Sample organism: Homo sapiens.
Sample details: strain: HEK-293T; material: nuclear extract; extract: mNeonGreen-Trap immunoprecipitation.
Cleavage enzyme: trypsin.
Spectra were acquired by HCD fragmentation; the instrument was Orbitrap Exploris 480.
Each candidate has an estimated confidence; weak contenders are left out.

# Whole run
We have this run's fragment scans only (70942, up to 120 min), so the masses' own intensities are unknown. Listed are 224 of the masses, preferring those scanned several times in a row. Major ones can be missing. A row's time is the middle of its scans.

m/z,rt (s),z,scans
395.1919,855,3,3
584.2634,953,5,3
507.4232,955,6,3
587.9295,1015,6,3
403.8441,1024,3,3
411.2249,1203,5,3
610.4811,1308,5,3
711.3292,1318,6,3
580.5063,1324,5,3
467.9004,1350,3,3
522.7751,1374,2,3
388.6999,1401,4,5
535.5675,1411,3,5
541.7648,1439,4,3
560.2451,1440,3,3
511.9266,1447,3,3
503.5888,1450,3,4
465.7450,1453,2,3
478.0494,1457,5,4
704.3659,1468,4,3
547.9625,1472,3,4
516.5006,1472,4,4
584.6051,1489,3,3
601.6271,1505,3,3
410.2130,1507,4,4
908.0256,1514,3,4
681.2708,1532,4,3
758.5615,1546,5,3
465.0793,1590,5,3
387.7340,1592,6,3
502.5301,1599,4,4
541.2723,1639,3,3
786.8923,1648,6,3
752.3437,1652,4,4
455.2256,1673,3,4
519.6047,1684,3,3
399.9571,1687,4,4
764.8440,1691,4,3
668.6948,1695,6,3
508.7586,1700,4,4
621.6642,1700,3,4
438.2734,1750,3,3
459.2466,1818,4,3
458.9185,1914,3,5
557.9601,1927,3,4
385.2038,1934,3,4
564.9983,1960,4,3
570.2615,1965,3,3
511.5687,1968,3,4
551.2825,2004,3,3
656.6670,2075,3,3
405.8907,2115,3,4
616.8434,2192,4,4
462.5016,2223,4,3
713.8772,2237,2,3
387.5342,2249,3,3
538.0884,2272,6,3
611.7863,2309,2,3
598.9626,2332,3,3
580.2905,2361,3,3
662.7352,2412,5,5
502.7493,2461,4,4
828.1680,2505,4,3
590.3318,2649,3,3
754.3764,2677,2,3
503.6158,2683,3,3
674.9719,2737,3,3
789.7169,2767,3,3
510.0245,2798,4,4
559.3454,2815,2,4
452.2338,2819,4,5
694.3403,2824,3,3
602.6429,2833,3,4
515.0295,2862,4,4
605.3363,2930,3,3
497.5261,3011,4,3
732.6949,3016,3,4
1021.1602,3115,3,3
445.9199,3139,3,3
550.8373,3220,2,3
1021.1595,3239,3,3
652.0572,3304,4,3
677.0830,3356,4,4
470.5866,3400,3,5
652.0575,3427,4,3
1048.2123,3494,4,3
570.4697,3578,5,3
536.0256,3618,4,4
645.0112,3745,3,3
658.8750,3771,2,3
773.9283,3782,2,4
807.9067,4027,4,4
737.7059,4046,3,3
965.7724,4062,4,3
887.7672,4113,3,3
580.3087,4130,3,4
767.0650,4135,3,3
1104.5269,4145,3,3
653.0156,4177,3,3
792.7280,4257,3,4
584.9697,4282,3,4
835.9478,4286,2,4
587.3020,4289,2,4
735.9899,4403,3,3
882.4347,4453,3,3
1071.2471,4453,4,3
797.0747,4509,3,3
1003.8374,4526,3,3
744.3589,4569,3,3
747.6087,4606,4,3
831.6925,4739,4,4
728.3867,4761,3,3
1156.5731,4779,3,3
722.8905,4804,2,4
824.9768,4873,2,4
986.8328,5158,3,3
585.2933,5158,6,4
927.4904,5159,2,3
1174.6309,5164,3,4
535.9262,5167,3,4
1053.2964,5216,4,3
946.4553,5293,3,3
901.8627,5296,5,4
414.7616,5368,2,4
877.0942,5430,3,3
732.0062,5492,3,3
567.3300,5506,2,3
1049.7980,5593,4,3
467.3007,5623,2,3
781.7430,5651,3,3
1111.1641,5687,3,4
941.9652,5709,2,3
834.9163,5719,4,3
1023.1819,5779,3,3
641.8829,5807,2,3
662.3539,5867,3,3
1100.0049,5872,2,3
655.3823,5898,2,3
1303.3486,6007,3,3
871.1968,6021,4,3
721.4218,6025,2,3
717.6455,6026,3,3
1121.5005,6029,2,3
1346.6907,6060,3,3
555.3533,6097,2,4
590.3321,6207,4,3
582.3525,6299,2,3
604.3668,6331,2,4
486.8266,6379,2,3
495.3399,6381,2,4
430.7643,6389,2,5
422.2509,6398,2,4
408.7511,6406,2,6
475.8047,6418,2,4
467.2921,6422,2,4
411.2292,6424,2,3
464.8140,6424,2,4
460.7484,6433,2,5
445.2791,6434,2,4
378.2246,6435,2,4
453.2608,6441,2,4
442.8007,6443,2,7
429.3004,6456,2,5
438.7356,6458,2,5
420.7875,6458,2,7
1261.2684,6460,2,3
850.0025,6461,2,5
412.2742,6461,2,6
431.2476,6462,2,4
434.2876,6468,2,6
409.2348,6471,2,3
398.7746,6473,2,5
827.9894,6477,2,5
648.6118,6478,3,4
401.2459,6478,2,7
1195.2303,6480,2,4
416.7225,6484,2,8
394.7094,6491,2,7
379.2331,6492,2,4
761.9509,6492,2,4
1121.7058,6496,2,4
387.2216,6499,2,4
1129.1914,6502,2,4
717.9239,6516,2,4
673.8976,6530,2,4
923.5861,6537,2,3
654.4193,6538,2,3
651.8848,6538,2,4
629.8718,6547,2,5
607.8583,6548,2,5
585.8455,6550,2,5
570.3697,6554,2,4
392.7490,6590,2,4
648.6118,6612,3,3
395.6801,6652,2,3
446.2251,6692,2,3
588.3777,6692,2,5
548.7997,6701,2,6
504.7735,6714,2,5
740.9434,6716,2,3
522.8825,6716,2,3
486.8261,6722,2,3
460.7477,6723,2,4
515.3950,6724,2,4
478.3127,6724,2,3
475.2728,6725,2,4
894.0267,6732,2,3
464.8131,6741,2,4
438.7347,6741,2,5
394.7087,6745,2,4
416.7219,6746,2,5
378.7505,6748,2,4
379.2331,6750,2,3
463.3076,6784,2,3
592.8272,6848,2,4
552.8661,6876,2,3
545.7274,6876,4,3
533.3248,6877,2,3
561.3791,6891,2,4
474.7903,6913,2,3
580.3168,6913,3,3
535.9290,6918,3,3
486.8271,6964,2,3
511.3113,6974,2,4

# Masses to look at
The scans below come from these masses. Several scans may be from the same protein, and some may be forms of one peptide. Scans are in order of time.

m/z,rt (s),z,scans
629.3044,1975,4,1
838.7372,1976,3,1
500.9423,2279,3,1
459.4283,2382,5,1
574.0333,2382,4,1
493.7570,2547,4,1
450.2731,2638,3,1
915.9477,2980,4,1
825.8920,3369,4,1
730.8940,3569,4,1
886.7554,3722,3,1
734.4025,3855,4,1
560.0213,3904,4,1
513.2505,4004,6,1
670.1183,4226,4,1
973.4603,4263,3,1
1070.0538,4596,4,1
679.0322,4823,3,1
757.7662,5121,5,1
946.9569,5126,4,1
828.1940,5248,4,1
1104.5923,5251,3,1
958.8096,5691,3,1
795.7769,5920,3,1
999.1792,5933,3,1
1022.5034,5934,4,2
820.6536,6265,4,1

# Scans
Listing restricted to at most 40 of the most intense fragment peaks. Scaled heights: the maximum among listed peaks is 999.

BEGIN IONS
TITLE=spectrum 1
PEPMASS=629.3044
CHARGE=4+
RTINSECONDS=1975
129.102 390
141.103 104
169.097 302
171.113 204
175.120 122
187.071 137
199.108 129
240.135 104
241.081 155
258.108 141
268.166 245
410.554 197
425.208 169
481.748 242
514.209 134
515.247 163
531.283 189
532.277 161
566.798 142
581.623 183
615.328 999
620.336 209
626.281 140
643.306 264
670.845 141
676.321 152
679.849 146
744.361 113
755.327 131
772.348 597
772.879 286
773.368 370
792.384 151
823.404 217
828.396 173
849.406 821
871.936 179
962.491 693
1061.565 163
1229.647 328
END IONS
Labelled peaks:
y1+: 175.12
y5+: 620.34
y7+: 792.38
y8+: 849.41
y8++: 425.21
y9+: 962.49
y9++: 481.75
y10+: 1061.57
y10++: 531.28
y11++: 566.80
y12+: 1229.65
y12++: 615.33
y12+++: 410.55
y13++: 679.85
y15++: 772.88
y16++: 823.40
y17++: 871.94
y17+++: 581.62
b4+: 515.25
b5+: 643.31
b6+: 772.35
y13-H2O++: 670.85
b2-NH3+: 240.14
b5-NH3+: 626.28
b6-NH3+: 755.33
int. PA-CO: 141.10
int. PA: 169.10
int. AV: 171.11
int. GE: 187.07
int. PT: 199.11
int. QE: 258.11
int. PAV: 268.17
Top candidate: KQEEQEPTGEEPAVLGGDKESTR, probability 99%

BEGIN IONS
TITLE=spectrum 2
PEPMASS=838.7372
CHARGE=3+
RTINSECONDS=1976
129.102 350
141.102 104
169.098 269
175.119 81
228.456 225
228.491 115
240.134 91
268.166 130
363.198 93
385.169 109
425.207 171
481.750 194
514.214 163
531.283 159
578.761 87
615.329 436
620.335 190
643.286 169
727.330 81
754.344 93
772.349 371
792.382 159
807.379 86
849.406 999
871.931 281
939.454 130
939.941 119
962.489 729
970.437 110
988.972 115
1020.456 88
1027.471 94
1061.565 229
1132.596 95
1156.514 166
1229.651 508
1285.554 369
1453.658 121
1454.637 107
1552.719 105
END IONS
The same neutral mass as scan 1, in a different charge state and at about the same time. The peaks in common include scan 1's y8++, y9+, y9++, y10+, y10++, y12+, y12++ and y17++.
Labelled peaks:
y1+: 175.12
y3+: 363.20
y5+: 620.34
y7+: 792.38
y8+: 849.41
y8++: 425.21
y9+: 962.49
y9++: 481.75
y10+: 1061.57
y10++: 531.28
y11+: 1132.60
y12+: 1229.65
y12++: 615.33
y17++: 871.93
b6+: 772.35
b9+: 1027.47
b10+: 1156.51
b10++: 578.76
b11+: 1285.55
b11++: 643.29
b13+: 1453.66
b13++: 727.33
b14+: 1552.72
b2-NH3+: 240.13
b6-H2O+: 754.34
int. PA-CO: 141.10
int. PA: 169.10
int. PAV: 268.17
int. EPTG: 385.17
int. PTGEE: 514.21
Top candidate: KQEEQEPTGEEPAVLGGDKESTR, probability 99%

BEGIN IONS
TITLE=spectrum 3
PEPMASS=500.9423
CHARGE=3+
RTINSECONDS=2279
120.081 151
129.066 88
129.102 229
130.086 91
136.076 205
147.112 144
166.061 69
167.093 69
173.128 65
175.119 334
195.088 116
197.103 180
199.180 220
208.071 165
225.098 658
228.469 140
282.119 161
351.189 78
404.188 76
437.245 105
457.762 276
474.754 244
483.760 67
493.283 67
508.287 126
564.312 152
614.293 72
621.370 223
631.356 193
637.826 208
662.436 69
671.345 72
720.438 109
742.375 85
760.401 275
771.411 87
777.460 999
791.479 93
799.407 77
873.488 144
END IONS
Labelled peaks:
y1+: 175.12
y5+: 662.44
y6+: 791.48
y8++: 493.28
y11++: 637.83
a2+: 199.18
imm(F): 120.08
Top candidate: LISSDGHEFIVKR, probability 90%

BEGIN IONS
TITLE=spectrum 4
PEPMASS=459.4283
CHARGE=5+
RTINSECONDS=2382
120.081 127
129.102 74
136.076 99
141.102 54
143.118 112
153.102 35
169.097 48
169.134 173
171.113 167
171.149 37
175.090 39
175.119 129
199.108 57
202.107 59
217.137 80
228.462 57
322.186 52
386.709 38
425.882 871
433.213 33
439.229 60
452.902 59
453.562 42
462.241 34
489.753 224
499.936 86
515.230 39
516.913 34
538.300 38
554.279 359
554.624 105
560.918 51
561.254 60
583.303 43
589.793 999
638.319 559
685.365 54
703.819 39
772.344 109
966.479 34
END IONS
Labelled peaks:
y1+: 175.12
y3+: 439.23
y4+: 538.30
y5+: 685.37
y8+: 966.48
y12++: 703.82
y13++: 772.34
y13+++: 515.23
y14+++: 560.92
a2+: 217.14
imm(F): 120.08
imm(Y): 136.08
y14+++ M+1: 561.25
Top candidate: LMAVVVHHGDMHSGHFVTYR, probability 90%

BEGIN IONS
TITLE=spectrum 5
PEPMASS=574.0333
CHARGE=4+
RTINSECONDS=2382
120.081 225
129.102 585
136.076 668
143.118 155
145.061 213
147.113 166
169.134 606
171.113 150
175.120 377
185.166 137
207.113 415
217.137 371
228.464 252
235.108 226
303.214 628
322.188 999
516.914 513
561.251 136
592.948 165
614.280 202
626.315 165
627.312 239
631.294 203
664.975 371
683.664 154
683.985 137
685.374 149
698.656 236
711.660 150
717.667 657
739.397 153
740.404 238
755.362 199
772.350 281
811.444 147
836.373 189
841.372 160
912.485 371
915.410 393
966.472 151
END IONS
The same neutral mass as scan 4, at another charge and at about the same time. Shared peaks include that scan's y1+, y5+, y8+ and y13++.
Labelled peaks:
y1+: 175.12
y5+: 685.37
y8+: 966.47
y13++: 772.35
y18+++: 683.66
a2+: 217.14
imm(F): 120.08
imm(Y): 136.08
Top candidate: LMAVVVHHGDMHSGHFVTYR, probability 90%

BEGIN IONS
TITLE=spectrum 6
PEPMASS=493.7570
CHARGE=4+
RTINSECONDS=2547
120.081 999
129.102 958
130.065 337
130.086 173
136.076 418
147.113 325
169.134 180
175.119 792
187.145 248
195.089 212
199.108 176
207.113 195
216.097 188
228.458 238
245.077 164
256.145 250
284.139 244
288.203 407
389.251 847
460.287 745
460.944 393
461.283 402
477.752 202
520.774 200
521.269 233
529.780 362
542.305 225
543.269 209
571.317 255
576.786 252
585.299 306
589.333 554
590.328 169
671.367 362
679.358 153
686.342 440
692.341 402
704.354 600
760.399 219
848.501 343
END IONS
Labelled peaks:
y1+: 175.12
y2+: 288.20
y3+: 389.25
y4+: 460.29
y5+: 589.33
y6+: 704.35
b5+: 543.27
b6+: 671.37
b8++: 477.75
b9++: 521.27
b10++: 585.30
b12++: 692.34
y5-H2O+: 571.32
y6-H2O+: 686.34
b10-NH3++: 576.79
int. SQ: 216.10
int. DE: 245.08
int. PW-CO: 256.15
int. PW: 284.14
Top candidate: MRAPSKPWSQVDEATIR, probability 99%

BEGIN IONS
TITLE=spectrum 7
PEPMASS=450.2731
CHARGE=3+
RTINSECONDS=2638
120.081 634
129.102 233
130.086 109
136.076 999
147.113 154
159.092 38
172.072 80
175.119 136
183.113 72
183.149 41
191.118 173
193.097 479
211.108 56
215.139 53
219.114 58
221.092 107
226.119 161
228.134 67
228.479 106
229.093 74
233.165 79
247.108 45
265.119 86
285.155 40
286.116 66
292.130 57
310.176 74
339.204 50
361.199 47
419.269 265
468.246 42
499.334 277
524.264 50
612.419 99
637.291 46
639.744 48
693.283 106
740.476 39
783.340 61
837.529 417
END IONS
Labelled peaks:
y1+: 175.12
y4+: 499.33
y5+: 612.42
y6+: 740.48
y7+: 837.53
y7++: 419.27
b2+: 228.13
b2-NH3+: 211.11
int. NGI: 285.16
int. NNG: 286.12
int. IPQ: 339.20
Top candidate: LNNGIPQIPVKR, probability 99%

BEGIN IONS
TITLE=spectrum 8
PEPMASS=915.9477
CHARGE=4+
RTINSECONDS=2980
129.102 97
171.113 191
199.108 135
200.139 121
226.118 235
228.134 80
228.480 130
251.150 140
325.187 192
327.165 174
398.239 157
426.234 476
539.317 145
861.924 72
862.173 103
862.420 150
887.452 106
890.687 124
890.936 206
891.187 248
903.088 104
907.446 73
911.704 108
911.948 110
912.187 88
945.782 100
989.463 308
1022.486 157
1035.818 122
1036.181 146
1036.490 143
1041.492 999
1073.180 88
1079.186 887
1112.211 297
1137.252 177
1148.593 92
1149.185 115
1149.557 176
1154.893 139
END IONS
Labelled peaks:
y27+++: 989.46
y28+++: 1022.49
y29+++: 1041.49
y30+++: 1079.19
y31+++: 1112.21
y32+++: 1154.89
y33++++: 890.69
b2+: 199.11
b3+: 327.17
b4+: 426.23
b5+: 539.32
y1-H2O+: 129.10
b11-H2O+: 1149.56
a2+: 171.11
a4+: 398.24
p-NH3++++: 911.70
int. QV-CO: 200.14
int. PQ: 226.12
int. QV: 228.13
int. PQV: 325.19
y33++++ M+1: 890.94
y33++++ M+2: 891.19
p-NH3++++ M+1: 911.95
Top candidate: TPQVIGVM(ox)QS(-h2o)QNSSAGNRGPRPLEQVTCYKCGEK, probability 5%; else TPQVIGVM(ox)QSQNS(-h2o)SAGNRGPRPLEQVTCYKCGEK, probability 5%; else TPQVIGVM(ox)QSQNSS(-h2o)AGNRGPRPLEQVTCYKCGEK, probability 5%; else TPQVIGVM(ox)QSQNSSAGNRGPRPLEQVT(-h2o)CYKCGEK, probability 5%
Too few site-determining ions to place the modification firmly.

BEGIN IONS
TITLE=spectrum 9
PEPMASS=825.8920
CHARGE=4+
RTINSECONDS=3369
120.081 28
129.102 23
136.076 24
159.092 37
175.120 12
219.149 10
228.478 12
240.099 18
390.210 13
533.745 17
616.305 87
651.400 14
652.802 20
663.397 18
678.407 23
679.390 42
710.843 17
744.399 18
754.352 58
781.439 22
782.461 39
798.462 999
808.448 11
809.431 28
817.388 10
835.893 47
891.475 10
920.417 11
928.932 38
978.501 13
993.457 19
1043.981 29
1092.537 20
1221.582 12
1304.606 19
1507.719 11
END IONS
Labelled peaks:
y1+: 175.12
y3+: 390.21
y5+: 616.31
y6+: 744.40
y7+: 891.48
y8+: 978.50
y9+: 1092.54
y10+: 1221.58
y12++: 710.84
y13+: 1507.72
y13++: 754.35
y14++: 835.89
y15++: 928.93
y16++: 993.46
y17++: 1043.98
y15-NH3++: 920.42
b2-NH3+: 240.10
imm(F): 120.08
imm(Y): 136.08
imm(W): 159.09
Top candidate: QQEEKQQTTLTEWYSAQENSFKPESQR, probability 99%

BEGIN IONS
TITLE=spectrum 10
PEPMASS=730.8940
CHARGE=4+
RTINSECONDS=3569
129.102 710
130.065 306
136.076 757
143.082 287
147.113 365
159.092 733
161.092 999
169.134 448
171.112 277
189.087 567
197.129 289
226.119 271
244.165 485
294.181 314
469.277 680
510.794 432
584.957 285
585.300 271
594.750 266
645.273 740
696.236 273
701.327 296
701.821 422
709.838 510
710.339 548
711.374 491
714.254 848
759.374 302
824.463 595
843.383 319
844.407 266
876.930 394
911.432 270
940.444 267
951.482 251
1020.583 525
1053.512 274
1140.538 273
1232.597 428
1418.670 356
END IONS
Labelled peaks:
y1+: 147.11
y2+: 244.17
y5+: 469.28
y7+: 711.37
y8+: 824.46
y10+: 1020.58
y10++: 510.79
y1-H2O+: 129.10
int. PGA: 226.12
Top candidate: LNKNPGPTLELQDGPGAPTPVLNQPGAPK, probability 60%

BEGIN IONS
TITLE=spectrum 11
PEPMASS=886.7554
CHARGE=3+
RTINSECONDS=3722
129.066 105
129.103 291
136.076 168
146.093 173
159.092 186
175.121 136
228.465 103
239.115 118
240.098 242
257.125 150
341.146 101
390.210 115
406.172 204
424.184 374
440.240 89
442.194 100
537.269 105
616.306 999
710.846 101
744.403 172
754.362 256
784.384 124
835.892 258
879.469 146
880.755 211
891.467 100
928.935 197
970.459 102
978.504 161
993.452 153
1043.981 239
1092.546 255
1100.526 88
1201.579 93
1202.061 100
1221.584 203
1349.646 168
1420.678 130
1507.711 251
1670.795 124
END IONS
Against scan 9, the neutral mass is about 642.29 Da lighter. Recurring here: scan 9's y10+, y12++, y13+, y13++, y14++, y15++, y16++ and y17++.
Labelled peaks:
y1+: 175.12
y3+: 390.21
y5+: 616.31
y6+: 744.40
y7+: 891.47
y8+: 978.50
y9+: 1092.55
y10+: 1221.58
y11+: 1349.65
y12+: 1420.68
y12++: 710.85
y13+: 1507.71
y13++: 754.36
y14+: 1670.80
y14++: 835.89
y15++: 928.94
y16++: 993.45
y17++: 1043.98
y18++: 1100.53
y20++: 1201.58
b2+: 257.13
b2-H2O+: 239.12
b2-NH3+: 240.10
b3-NH3+: 341.15
b4-NH3+: 442.19
b7-H2O+: 784.38
b8-H2O+: 970.46
p-H2O+++: 880.76
imm(Y): 136.08
imm(W): 159.09
Top candidate: QQTTLTEWYSAQENSFKPESQR, probability 99%

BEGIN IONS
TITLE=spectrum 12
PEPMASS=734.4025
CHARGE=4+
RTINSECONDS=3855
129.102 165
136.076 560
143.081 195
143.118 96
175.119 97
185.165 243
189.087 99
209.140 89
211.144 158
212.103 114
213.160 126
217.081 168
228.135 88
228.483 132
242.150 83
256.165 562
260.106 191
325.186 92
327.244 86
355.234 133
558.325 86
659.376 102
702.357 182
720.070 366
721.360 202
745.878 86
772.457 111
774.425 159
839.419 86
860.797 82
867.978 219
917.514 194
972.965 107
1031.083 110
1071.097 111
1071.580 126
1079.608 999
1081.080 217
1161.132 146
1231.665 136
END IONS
Labelled peaks:
y5+: 558.33
y6+: 659.38
y7+: 772.46
y15++: 867.98
y16++: 917.51
y18++: 1031.08
y19++: 1079.61
y19+++: 720.07
y20++: 1161.13
y20+++: 774.43
y23+++: 860.80
b2+: 143.08
b3+: 256.17
b4+: 355.23
y1-H2O+: 129.10
y4-H2O++: 242.15
y19-NH3++: 1071.10
int. LV-CO: 185.17
int. PN: 212.10
int. LV: 213.16
int. NL: 228.14
int. AGM: 260.11
int. PNL: 325.19
imm(Y): 136.08
Top candidate: AALVAGMYPNLVHVDRENLVLTGPKEK, probability 90%

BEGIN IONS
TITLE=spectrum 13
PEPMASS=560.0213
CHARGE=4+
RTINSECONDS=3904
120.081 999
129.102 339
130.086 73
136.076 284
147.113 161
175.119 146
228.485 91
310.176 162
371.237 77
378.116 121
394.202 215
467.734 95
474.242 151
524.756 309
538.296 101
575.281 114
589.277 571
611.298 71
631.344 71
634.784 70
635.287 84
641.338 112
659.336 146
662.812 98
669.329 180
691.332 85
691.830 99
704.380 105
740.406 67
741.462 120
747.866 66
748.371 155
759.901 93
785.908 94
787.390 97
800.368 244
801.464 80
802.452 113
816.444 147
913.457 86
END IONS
Labelled peaks:
y1+: 147.11
y2+: 310.18
y5+: 669.33
y6+: 800.37
y7+: 913.46
b5+: 659.34
b6+: 787.39
b6++: 394.20
b7++: 467.73
b8++: 524.76
b9++: 589.28
b10++: 662.81
y1-H2O+: 129.10
y1-NH3+: 130.09
a5+: 631.34
int. MMD: 378.12
imm(F): 120.08
imm(Y): 136.08
Top candidate: RHEHVQFNEFLMMDIYK, probability 99%

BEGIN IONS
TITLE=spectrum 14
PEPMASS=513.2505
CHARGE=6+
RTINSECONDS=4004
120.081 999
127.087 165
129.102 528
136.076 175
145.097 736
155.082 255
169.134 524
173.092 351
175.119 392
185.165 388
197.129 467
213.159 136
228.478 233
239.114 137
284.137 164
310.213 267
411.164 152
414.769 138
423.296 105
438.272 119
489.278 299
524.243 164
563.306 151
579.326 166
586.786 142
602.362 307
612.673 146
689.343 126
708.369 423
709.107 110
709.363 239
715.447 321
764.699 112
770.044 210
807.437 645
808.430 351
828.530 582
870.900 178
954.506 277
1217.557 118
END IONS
Labelled peaks:
y1+: 175.12
y4+: 579.33
y5+: 708.37
y6+: 807.44
y7+: 954.51
y13+++: 563.31
y19+++: 770.04
b2+: 173.09
b2-H2O+: 155.08
a2+: 145.10
int. LV-CO: 185.17
int. LV: 213.16
int. TH: 239.11
int. GDTH: 411.16
imm(F): 120.08
Top candidate: ATAGDTHLGGEDFDNRLVNHFVEEFKR, probability 90%

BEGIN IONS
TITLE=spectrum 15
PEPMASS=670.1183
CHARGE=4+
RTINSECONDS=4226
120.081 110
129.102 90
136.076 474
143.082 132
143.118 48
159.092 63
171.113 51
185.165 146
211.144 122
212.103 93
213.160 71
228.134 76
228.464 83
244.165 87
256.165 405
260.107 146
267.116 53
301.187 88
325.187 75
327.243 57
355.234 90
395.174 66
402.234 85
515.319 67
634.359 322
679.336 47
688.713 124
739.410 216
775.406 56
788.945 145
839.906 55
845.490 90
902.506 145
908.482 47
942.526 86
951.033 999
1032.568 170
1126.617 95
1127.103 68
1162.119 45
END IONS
Compared with scan 12, the neutral mass is about 257.14 Da lighter. The peaks in common include that scan's b2+, b3+ and b4+. Moved by the same mass, divided by the ion's charge: that scan's y5+ to 301.19 (y3+ here), y6+ to 402.23 (y4+ here), y7+ to 515.32 (y5+ here), y15++ to 739.41 (y13++ here), y16++ to 788.95 (y14++ here).
Labelled peaks:
y2+: 244.17
y3+: 301.19
y4+: 402.23
y5+: 515.32
y13++: 739.41
y14++: 788.95
y15++: 845.49
y16++: 902.51
y17++: 951.03
y17+++: 634.36
y18++: 1032.57
y18+++: 688.71
y21++: 1162.12
b2+: 143.08
b3+: 256.17
b4+: 355.23
y1-H2O+: 129.10
y17-NH3++: 942.53
int. VA-CO: 143.12
int. VA: 171.11
int. LV-CO: 185.17
int. PN: 212.10
int. LV: 213.16
int. NL: 228.13
int. AGM: 260.11
int. PNL: 325.19
imm(Y): 136.08
Top candidate: AALVAGMYPNLVHVDRENLVLTGPK, probability 99%

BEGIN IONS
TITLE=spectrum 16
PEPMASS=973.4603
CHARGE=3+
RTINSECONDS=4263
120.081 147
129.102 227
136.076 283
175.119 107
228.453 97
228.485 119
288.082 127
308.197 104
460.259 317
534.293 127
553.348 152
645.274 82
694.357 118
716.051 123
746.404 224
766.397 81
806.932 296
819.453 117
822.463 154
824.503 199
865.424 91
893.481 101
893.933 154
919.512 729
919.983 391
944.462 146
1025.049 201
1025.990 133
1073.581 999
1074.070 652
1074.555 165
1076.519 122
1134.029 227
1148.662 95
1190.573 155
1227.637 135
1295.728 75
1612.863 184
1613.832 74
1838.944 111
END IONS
Labelled peaks:
y12++: 766.40
y18++: 1076.52
y1-H2O+: 129.10
imm(F): 120.08
Top candidate: ATAGDTHLGGEDFDNRLVNHFVEEFK, probability 60%

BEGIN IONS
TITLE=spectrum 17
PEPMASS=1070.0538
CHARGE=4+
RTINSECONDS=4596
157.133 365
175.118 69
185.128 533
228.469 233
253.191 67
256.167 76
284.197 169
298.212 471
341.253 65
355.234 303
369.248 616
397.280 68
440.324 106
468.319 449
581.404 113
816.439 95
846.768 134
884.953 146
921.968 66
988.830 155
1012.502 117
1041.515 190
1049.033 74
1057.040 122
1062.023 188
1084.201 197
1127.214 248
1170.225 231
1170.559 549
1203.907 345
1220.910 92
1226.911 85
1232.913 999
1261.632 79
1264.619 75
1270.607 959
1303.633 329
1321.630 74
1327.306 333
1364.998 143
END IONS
Labelled peaks:
y1+: 175.12
y7+: 816.44
y16++: 921.97
y23+++: 846.77
y27+++: 988.83
y28+++: 1012.50
y29+++: 1041.52
y30+++: 1084.20
y31+++: 1127.21
y32+++: 1170.23
y33+++: 1203.91
y36+++: 1303.63
b2+: 185.13
b3+: 298.21
b4+: 369.25
b5+: 468.32
b6+: 581.40
y10-NH3+: 1170.56
a2+: 157.13
a4+: 341.25
a5+: 440.32
int. IAV: 284.20
int. IIAV: 397.28
Top candidate: AIIAVLSTEEQSAGLQQPSGIGQRPRPMSSEELPLASSWR, probability 90%

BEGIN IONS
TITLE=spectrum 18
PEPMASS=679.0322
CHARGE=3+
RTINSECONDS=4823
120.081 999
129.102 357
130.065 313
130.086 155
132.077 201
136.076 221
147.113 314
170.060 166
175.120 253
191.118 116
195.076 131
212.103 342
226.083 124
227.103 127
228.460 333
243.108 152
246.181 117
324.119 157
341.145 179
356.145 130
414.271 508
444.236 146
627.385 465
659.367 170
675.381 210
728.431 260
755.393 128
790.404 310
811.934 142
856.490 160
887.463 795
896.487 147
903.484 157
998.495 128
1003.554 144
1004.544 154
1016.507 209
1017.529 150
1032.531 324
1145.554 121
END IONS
Labelled peaks:
y1+: 175.12
y5+: 627.39
y6+: 728.43
y7+: 856.49
y8+: 1003.55
b5+: 659.37
b6+: 790.40
b7+: 903.48
b8+: 1032.53
imm(F): 120.08
Top candidate: LRFQNMLEFQTPELLR, probability 99%

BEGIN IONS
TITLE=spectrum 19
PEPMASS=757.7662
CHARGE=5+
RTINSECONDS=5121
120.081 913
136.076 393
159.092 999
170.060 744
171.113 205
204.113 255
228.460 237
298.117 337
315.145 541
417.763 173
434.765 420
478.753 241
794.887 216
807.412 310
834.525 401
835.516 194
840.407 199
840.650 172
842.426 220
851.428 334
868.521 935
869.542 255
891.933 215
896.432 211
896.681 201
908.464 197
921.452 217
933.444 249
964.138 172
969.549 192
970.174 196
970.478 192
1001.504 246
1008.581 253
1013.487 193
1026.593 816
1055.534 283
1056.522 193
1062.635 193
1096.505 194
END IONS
Labelled peaks:
y7++: 478.75
y13++: 794.89
y14++: 851.43
b2+: 315.15
y14-H2O++: 842.43
b2-NH3+: 298.12
imm(F): 120.08
imm(W): 159.09
Top candidate: WQISSFEEQDAHELFHVITSSLEDERDRQPR, probability 60%
Probably co-isolated: YHYELLNYIDLPVLAIHGK, charge 3, m/z 757.74; its peaks: y8+ 834.53, b7+ 933.44, y10+ 1062.64, b8+ 1096.51

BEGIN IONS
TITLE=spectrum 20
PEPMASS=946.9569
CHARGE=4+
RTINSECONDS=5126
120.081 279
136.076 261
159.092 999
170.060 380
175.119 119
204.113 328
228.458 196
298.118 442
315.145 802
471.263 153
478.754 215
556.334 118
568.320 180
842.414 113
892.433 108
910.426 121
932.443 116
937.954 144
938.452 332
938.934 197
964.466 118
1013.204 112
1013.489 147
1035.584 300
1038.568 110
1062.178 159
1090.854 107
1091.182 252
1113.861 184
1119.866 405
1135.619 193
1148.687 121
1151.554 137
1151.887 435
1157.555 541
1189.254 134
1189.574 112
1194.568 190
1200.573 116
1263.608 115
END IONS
Labelled peaks:
y1+: 175.12
y4+: 556.33
y7++: 478.75
y9+: 1200.57
y27+++: 1090.85
y28+++: 1119.87
y29+++: 1157.56
b2+: 315.15
b2-NH3+: 298.12
imm(F): 120.08
imm(W): 159.09
y27+++ M+1: 1091.18
Top candidate: WQISSFEEQDAHELFHVITSSLEDERDRQPR, probability 60%

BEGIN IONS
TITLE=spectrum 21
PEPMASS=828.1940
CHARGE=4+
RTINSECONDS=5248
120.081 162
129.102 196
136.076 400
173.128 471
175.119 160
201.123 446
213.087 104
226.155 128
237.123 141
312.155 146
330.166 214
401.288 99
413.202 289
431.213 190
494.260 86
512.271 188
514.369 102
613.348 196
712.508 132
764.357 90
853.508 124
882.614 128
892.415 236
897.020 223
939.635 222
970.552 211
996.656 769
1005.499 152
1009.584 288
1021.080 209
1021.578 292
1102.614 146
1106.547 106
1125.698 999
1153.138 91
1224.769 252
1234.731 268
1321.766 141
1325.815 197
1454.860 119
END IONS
Labelled peaks:
y1+: 175.12
y8+: 1009.58
y10+: 1234.73
y11+: 1321.77
y15++: 853.51
y16++: 897.02
y17++: 970.55
y18++: 1021.08
y19++: 1102.61
y20++: 1153.14
b7+: 764.36
b9+: 892.42
b10+: 1005.50
b11+: 1106.55
b2-H2O++: 120.08
imm(Y): 136.08
y18++ M+1: 1021.58
Top candidate: KQATYGDAGLTYTFSGLTLSPKPWIPVLER, probability 90%
Probably co-isolated: TVETVEGGGLVVILLR, charge 2, m/z 827.99; its peaks: b2+ 201.12, b3+ 330.17, y3+ 401.29, b4+ 431.21, y4+ 514.37, y6+ 712.51, y8+ 882.61, y9+ 939.64, y10+ 996.66, y11+ 1125.70, y12+ 1224.77, y13+ 1325.82, y14+ 1454.86

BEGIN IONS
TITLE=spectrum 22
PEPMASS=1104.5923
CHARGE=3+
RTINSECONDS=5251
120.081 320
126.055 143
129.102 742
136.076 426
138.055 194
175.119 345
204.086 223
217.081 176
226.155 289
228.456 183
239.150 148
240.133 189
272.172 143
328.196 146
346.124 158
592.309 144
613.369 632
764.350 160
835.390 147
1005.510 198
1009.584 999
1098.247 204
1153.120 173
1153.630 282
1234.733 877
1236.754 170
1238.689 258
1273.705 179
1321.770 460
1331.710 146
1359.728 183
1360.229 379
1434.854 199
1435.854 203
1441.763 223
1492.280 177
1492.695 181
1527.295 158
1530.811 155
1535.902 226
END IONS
Labelled peaks:
y1+: 175.12
y5+: 613.37
y8+: 1009.58
y10+: 1234.73
y11+: 1321.77
y12+: 1434.85
y13+: 1535.90
y20++: 1153.12
y23++: 1273.71
y25++: 1359.73
y28++: 1527.30
b3+: 328.20
b5+: 592.31
b7+: 764.35
b8+: 835.39
b10+: 1005.51
b2-H2O+: 239.15
b2-NH3+: 240.13
b2-H2O++: 120.08
p-NH3+++: 1098.25
int. PK: 226.16
imm(Y): 136.08
y20++ M+1: 1153.63
y25++ M+1: 1360.23
y12+ M+1: 1435.85
Top candidate: KQATYGDAGLTYTFSGLTLSPKPWIPVLER picked at isotope +2, probability 90%

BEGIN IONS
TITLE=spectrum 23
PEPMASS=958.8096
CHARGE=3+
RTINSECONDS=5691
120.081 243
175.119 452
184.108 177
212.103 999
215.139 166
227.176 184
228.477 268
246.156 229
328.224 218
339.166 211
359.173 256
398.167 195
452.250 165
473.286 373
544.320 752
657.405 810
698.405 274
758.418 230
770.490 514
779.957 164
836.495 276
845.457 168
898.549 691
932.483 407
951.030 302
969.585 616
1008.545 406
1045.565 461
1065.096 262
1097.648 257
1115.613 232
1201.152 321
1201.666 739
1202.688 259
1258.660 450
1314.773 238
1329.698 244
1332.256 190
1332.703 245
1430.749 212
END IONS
Labelled peaks:
y1+: 175.12
y2+: 246.16
y4+: 473.29
y5+: 544.32
y6+: 657.41
y7+: 770.49
y8+: 898.55
y9+: 969.59
y10+: 1097.65
y12+: 1329.70
y13+: 1430.75
b2+: 227.18
b3+: 328.22
b6+: 698.41
int. LT: 215.14
int. PQGD: 398.17
Top candidate: LLTLEQPQGDSMMTCEQAQLLANLAR, probability 99%

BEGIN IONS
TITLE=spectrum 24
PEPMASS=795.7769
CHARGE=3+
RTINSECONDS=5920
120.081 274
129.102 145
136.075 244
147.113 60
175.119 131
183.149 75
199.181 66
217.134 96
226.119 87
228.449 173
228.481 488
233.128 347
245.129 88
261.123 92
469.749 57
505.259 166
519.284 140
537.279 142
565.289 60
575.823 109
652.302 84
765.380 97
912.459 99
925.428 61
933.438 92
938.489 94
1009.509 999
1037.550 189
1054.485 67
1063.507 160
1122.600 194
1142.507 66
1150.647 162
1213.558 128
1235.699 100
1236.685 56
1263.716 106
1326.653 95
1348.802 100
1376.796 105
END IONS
Labelled peaks:
y1+: 175.12
y4+: 537.28
y5+: 652.30
y6+: 765.38
y7+: 912.46
y8+: 1009.51
y8++: 505.26
y9+: 1122.60
y10+: 1235.70
b9+: 938.49
b9++: 469.75
b10+: 1037.55
b10++: 519.28
b11+: 1150.65
b11++: 575.82
b12+: 1263.72
b13+: 1376.80
int. PF-CO: 217.13
int. PQ: 226.12
int. PF: 245.13
imm(F): 120.08
Top candidate: IRTPQGPGMVLLLPFIDSFQR, probability 99%

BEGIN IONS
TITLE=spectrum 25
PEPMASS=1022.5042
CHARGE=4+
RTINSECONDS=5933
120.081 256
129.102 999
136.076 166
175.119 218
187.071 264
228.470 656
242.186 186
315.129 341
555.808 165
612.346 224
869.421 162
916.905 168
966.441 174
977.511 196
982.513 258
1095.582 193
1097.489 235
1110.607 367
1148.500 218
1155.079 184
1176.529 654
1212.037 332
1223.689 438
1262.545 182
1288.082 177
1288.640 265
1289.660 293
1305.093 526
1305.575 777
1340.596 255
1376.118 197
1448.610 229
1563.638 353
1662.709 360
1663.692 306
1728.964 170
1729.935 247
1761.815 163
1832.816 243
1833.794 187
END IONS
Labelled peaks:
y1+: 175.12
y10+: 1262.55
y12+: 1448.61
y13+: 1563.64
y14+: 1662.71
y16+: 1832.82
y16++: 916.91
y17++: 966.44
y19++: 1097.49
y21++: 1176.53
y22++: 1212.04
y24++: 1305.09
y25++: 1340.60
y26++: 1376.12
b2+: 242.19
b10+: 1110.61
b10++: 555.81
b11+: 1223.69
b11++: 612.35
int. GE: 187.07
int. GEAG: 315.13
imm(F): 120.08
imm(Y): 136.08
Top candidate: LKPALETLDELLAAGEAGTFDVAVVDADKENCSAYYER, probability 90%

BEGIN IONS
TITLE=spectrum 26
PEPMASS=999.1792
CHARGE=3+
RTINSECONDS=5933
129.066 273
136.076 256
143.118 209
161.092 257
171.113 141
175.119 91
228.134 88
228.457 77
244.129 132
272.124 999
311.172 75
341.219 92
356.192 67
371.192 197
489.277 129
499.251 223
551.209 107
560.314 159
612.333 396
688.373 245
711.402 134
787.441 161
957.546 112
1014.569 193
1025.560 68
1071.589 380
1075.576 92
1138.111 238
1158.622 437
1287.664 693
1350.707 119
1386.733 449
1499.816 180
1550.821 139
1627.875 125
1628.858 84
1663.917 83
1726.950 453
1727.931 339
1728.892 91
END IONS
Labelled peaks:
y9+: 1075.58
y11+: 1350.71
y13+: 1550.82
y14+: 1663.92
y20++: 1138.11
b2+: 171.11
b4-H2O+: 311.17
a2+: 143.12
imm(Y): 136.08
Top candidate: AVTGYNDPETGNIISLFQAMNKELIEK, probability 60%

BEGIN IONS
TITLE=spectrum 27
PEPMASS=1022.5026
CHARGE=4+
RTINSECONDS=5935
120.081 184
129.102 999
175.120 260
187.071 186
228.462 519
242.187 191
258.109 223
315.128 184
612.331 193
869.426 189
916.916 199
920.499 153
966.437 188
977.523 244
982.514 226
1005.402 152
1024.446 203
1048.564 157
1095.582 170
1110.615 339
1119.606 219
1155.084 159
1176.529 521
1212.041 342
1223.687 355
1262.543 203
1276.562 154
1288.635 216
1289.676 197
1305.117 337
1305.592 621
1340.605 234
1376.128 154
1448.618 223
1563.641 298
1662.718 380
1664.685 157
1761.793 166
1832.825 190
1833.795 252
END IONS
The same precursor as scan 25 and at about the same time. The peaks in common include that scan's y14+, y16+, y16++, y17++, y21++, y22++, y25++ and y26++.
Labelled peaks:
y1+: 175.12
y8+: 1005.40
y10+: 1262.54
y12+: 1448.62
y13+: 1563.64
y14+: 1662.72
y15+: 1761.79
y16+: 1832.83
y16++: 916.92
y17++: 966.44
y21++: 1176.53
y22++: 1212.04
y23++: 1276.56
y25++: 1340.61
y26++: 1376.13
b2+: 242.19
b10+: 1110.62
b11+: 1223.69
b23-NH3++: 1155.08
int. GE: 187.07
int. AGE: 258.11
int. GEAG: 315.13
imm(F): 120.08
Top candidate: LKPALETLDELLAAGEAGTFDVAVVDADKENCSAYYER, probability 90%

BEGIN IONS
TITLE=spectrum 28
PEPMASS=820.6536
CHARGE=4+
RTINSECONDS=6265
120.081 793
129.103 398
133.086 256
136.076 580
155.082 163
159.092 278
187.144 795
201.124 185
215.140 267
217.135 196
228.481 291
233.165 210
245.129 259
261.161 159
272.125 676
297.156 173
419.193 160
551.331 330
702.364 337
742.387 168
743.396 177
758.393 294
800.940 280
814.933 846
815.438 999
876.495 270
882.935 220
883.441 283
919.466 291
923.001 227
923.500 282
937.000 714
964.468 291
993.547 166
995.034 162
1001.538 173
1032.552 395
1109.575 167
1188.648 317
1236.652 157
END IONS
Labelled peaks:
y5+: 551.33
y8+: 876.50
y18++: 995.03
b2+: 215.14
y1-H2O+: 129.10
y15-NH3++: 814.93
a2+: 187.14
imm(Y): 136.08
imm(W): 159.09
y15-NH3++ M+1: 815.44
Top candidate: TIDAMDTWEDLTELGYHLADLPVEPHLGK, probability 60%
Probably co-isolated: DGVFLYFEDNAGVIVNNKGEMK, charge 3, m/z 820.40; its peaks: b3+ 272.13, b4+ 419.19, y8+ 919.47, y9+ 1032.55, y11+ 1188.65

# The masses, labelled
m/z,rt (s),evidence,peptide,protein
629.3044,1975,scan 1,KQEEQEPTGEEPAVLGGDKESTR,ALKBH2
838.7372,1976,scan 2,KQEEQEPTGEEPAVLGGDKESTR,ALKBH2
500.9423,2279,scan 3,LISSDGHEFIVKR,ELOC
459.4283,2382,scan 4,LMAVVVHHGDMHSGHFVTYR,USP30
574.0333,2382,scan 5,LMAVVVHHGDMHSGHFVTYR,USP30
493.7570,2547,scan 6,MRAPSKPWSQVDEATIR,YTHDC2
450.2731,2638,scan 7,LNNGIPQIPVKR,YTHDC2
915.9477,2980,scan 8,TPQVIGVM(ox)QS(-h2o)QNSSAGNRGPRPLEQVTCYKCGEK (only a guess),"CPSF4, if the peptide is right"
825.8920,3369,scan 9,QQEEKQQTTLTEWYSAQENSFKPESQR,YTHDC2
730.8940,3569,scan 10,LNKNPGPTLELQDGPGAPTPVLNQPGAPK (uncertain),"USP30, if the peptide is right"
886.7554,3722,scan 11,QQTTLTEWYSAQENSFKPESQR,YTHDC2
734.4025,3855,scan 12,AALVAGMYPNLVHVDRENLVLTGPKEK,YTHDC2
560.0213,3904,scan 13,RHEHVQFNEFLMMDIYK,USP30
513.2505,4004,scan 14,ATAGDTHLGGEDFDNRLVNHFVEEFKR,HSPA1A
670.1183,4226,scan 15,AALVAGMYPNLVHVDRENLVLTGPK,YTHDC2
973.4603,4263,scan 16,ATAGDTHLGGEDFDNRLVNHFVEEFK (uncertain),"HSPA1A, if the peptide is right"
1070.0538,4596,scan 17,AIIAVLSTEEQSAGLQQPSGIGQRPRPMSSEELPLASSWR,YTHDC2
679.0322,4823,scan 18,LRFQNMLEFQTPELLR,YTHDC2
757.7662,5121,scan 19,WQISSFEEQDAHELFHVITSSLEDERDRQPR (uncertain),"USP30, if the peptide is right"
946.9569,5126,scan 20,WQISSFEEQDAHELFHVITSSLEDERDRQPR (uncertain),"USP30, if the peptide is right"
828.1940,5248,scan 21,KQATYGDAGLTYTFSGLTLSPKPWIPVLER,ALKBH2
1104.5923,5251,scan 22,KQATYGDAGLTYTFSGLTLSPKPWIPVLER picked at isotope +2,ALKBH2
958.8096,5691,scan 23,LLTLEQPQGDSMMTCEQAQLLANLAR,COMTD1
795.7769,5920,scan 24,IRTPQGPGMVLLLPFIDSFQR,STOML1
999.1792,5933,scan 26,AVTGYNDPETGNIISLFQAMNKELIEK (uncertain),"DSP, if the peptide is right"
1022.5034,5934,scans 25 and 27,LKPALETLDELLAAGEAGTFDVAVVDADKENCSAYYER,COMTD1
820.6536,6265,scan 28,TIDAMDTWEDLTELGYHLADLPVEPHLGK (uncertain),"YTHDC2, if the peptide is right"

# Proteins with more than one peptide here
- Scans 1, 2, 21 and 22: 2 peptides of DNA oxidative demethylase ALKBH2 (ALKBH2, Q6NS38). These scans cover residues 16-38 and 111-140 of its 261 residues.
- Scans 4, 5 and 13: 2 peptides of Ubiquitin carboxyl-terminal hydrolase 30 (USP30, Q70CQ3). These scans cover residues 339-355 and 438-457 of its 517 residues. Scans 10, 19 and 20 may belong here too.
- Scans 6, 7, 9, 11, 12, 15, 17 and 18: 8 peptides of 3'-5' RNA helicase YTHDC2 (YTHDC2, Q9H6S0). These scans cover residues 170-181, 402-428, 755-770, 973-999 and 1138-1194 of its 1430 residues. Scan 28 may belong here too.
- Scans 23, 25 and 27: 2 peptides of Catechol O-methyltransferase domain-containing protein 1 (COMTD1, Q86VU5). These scans cover residues 74-99 and 160-197 of its 262 residues.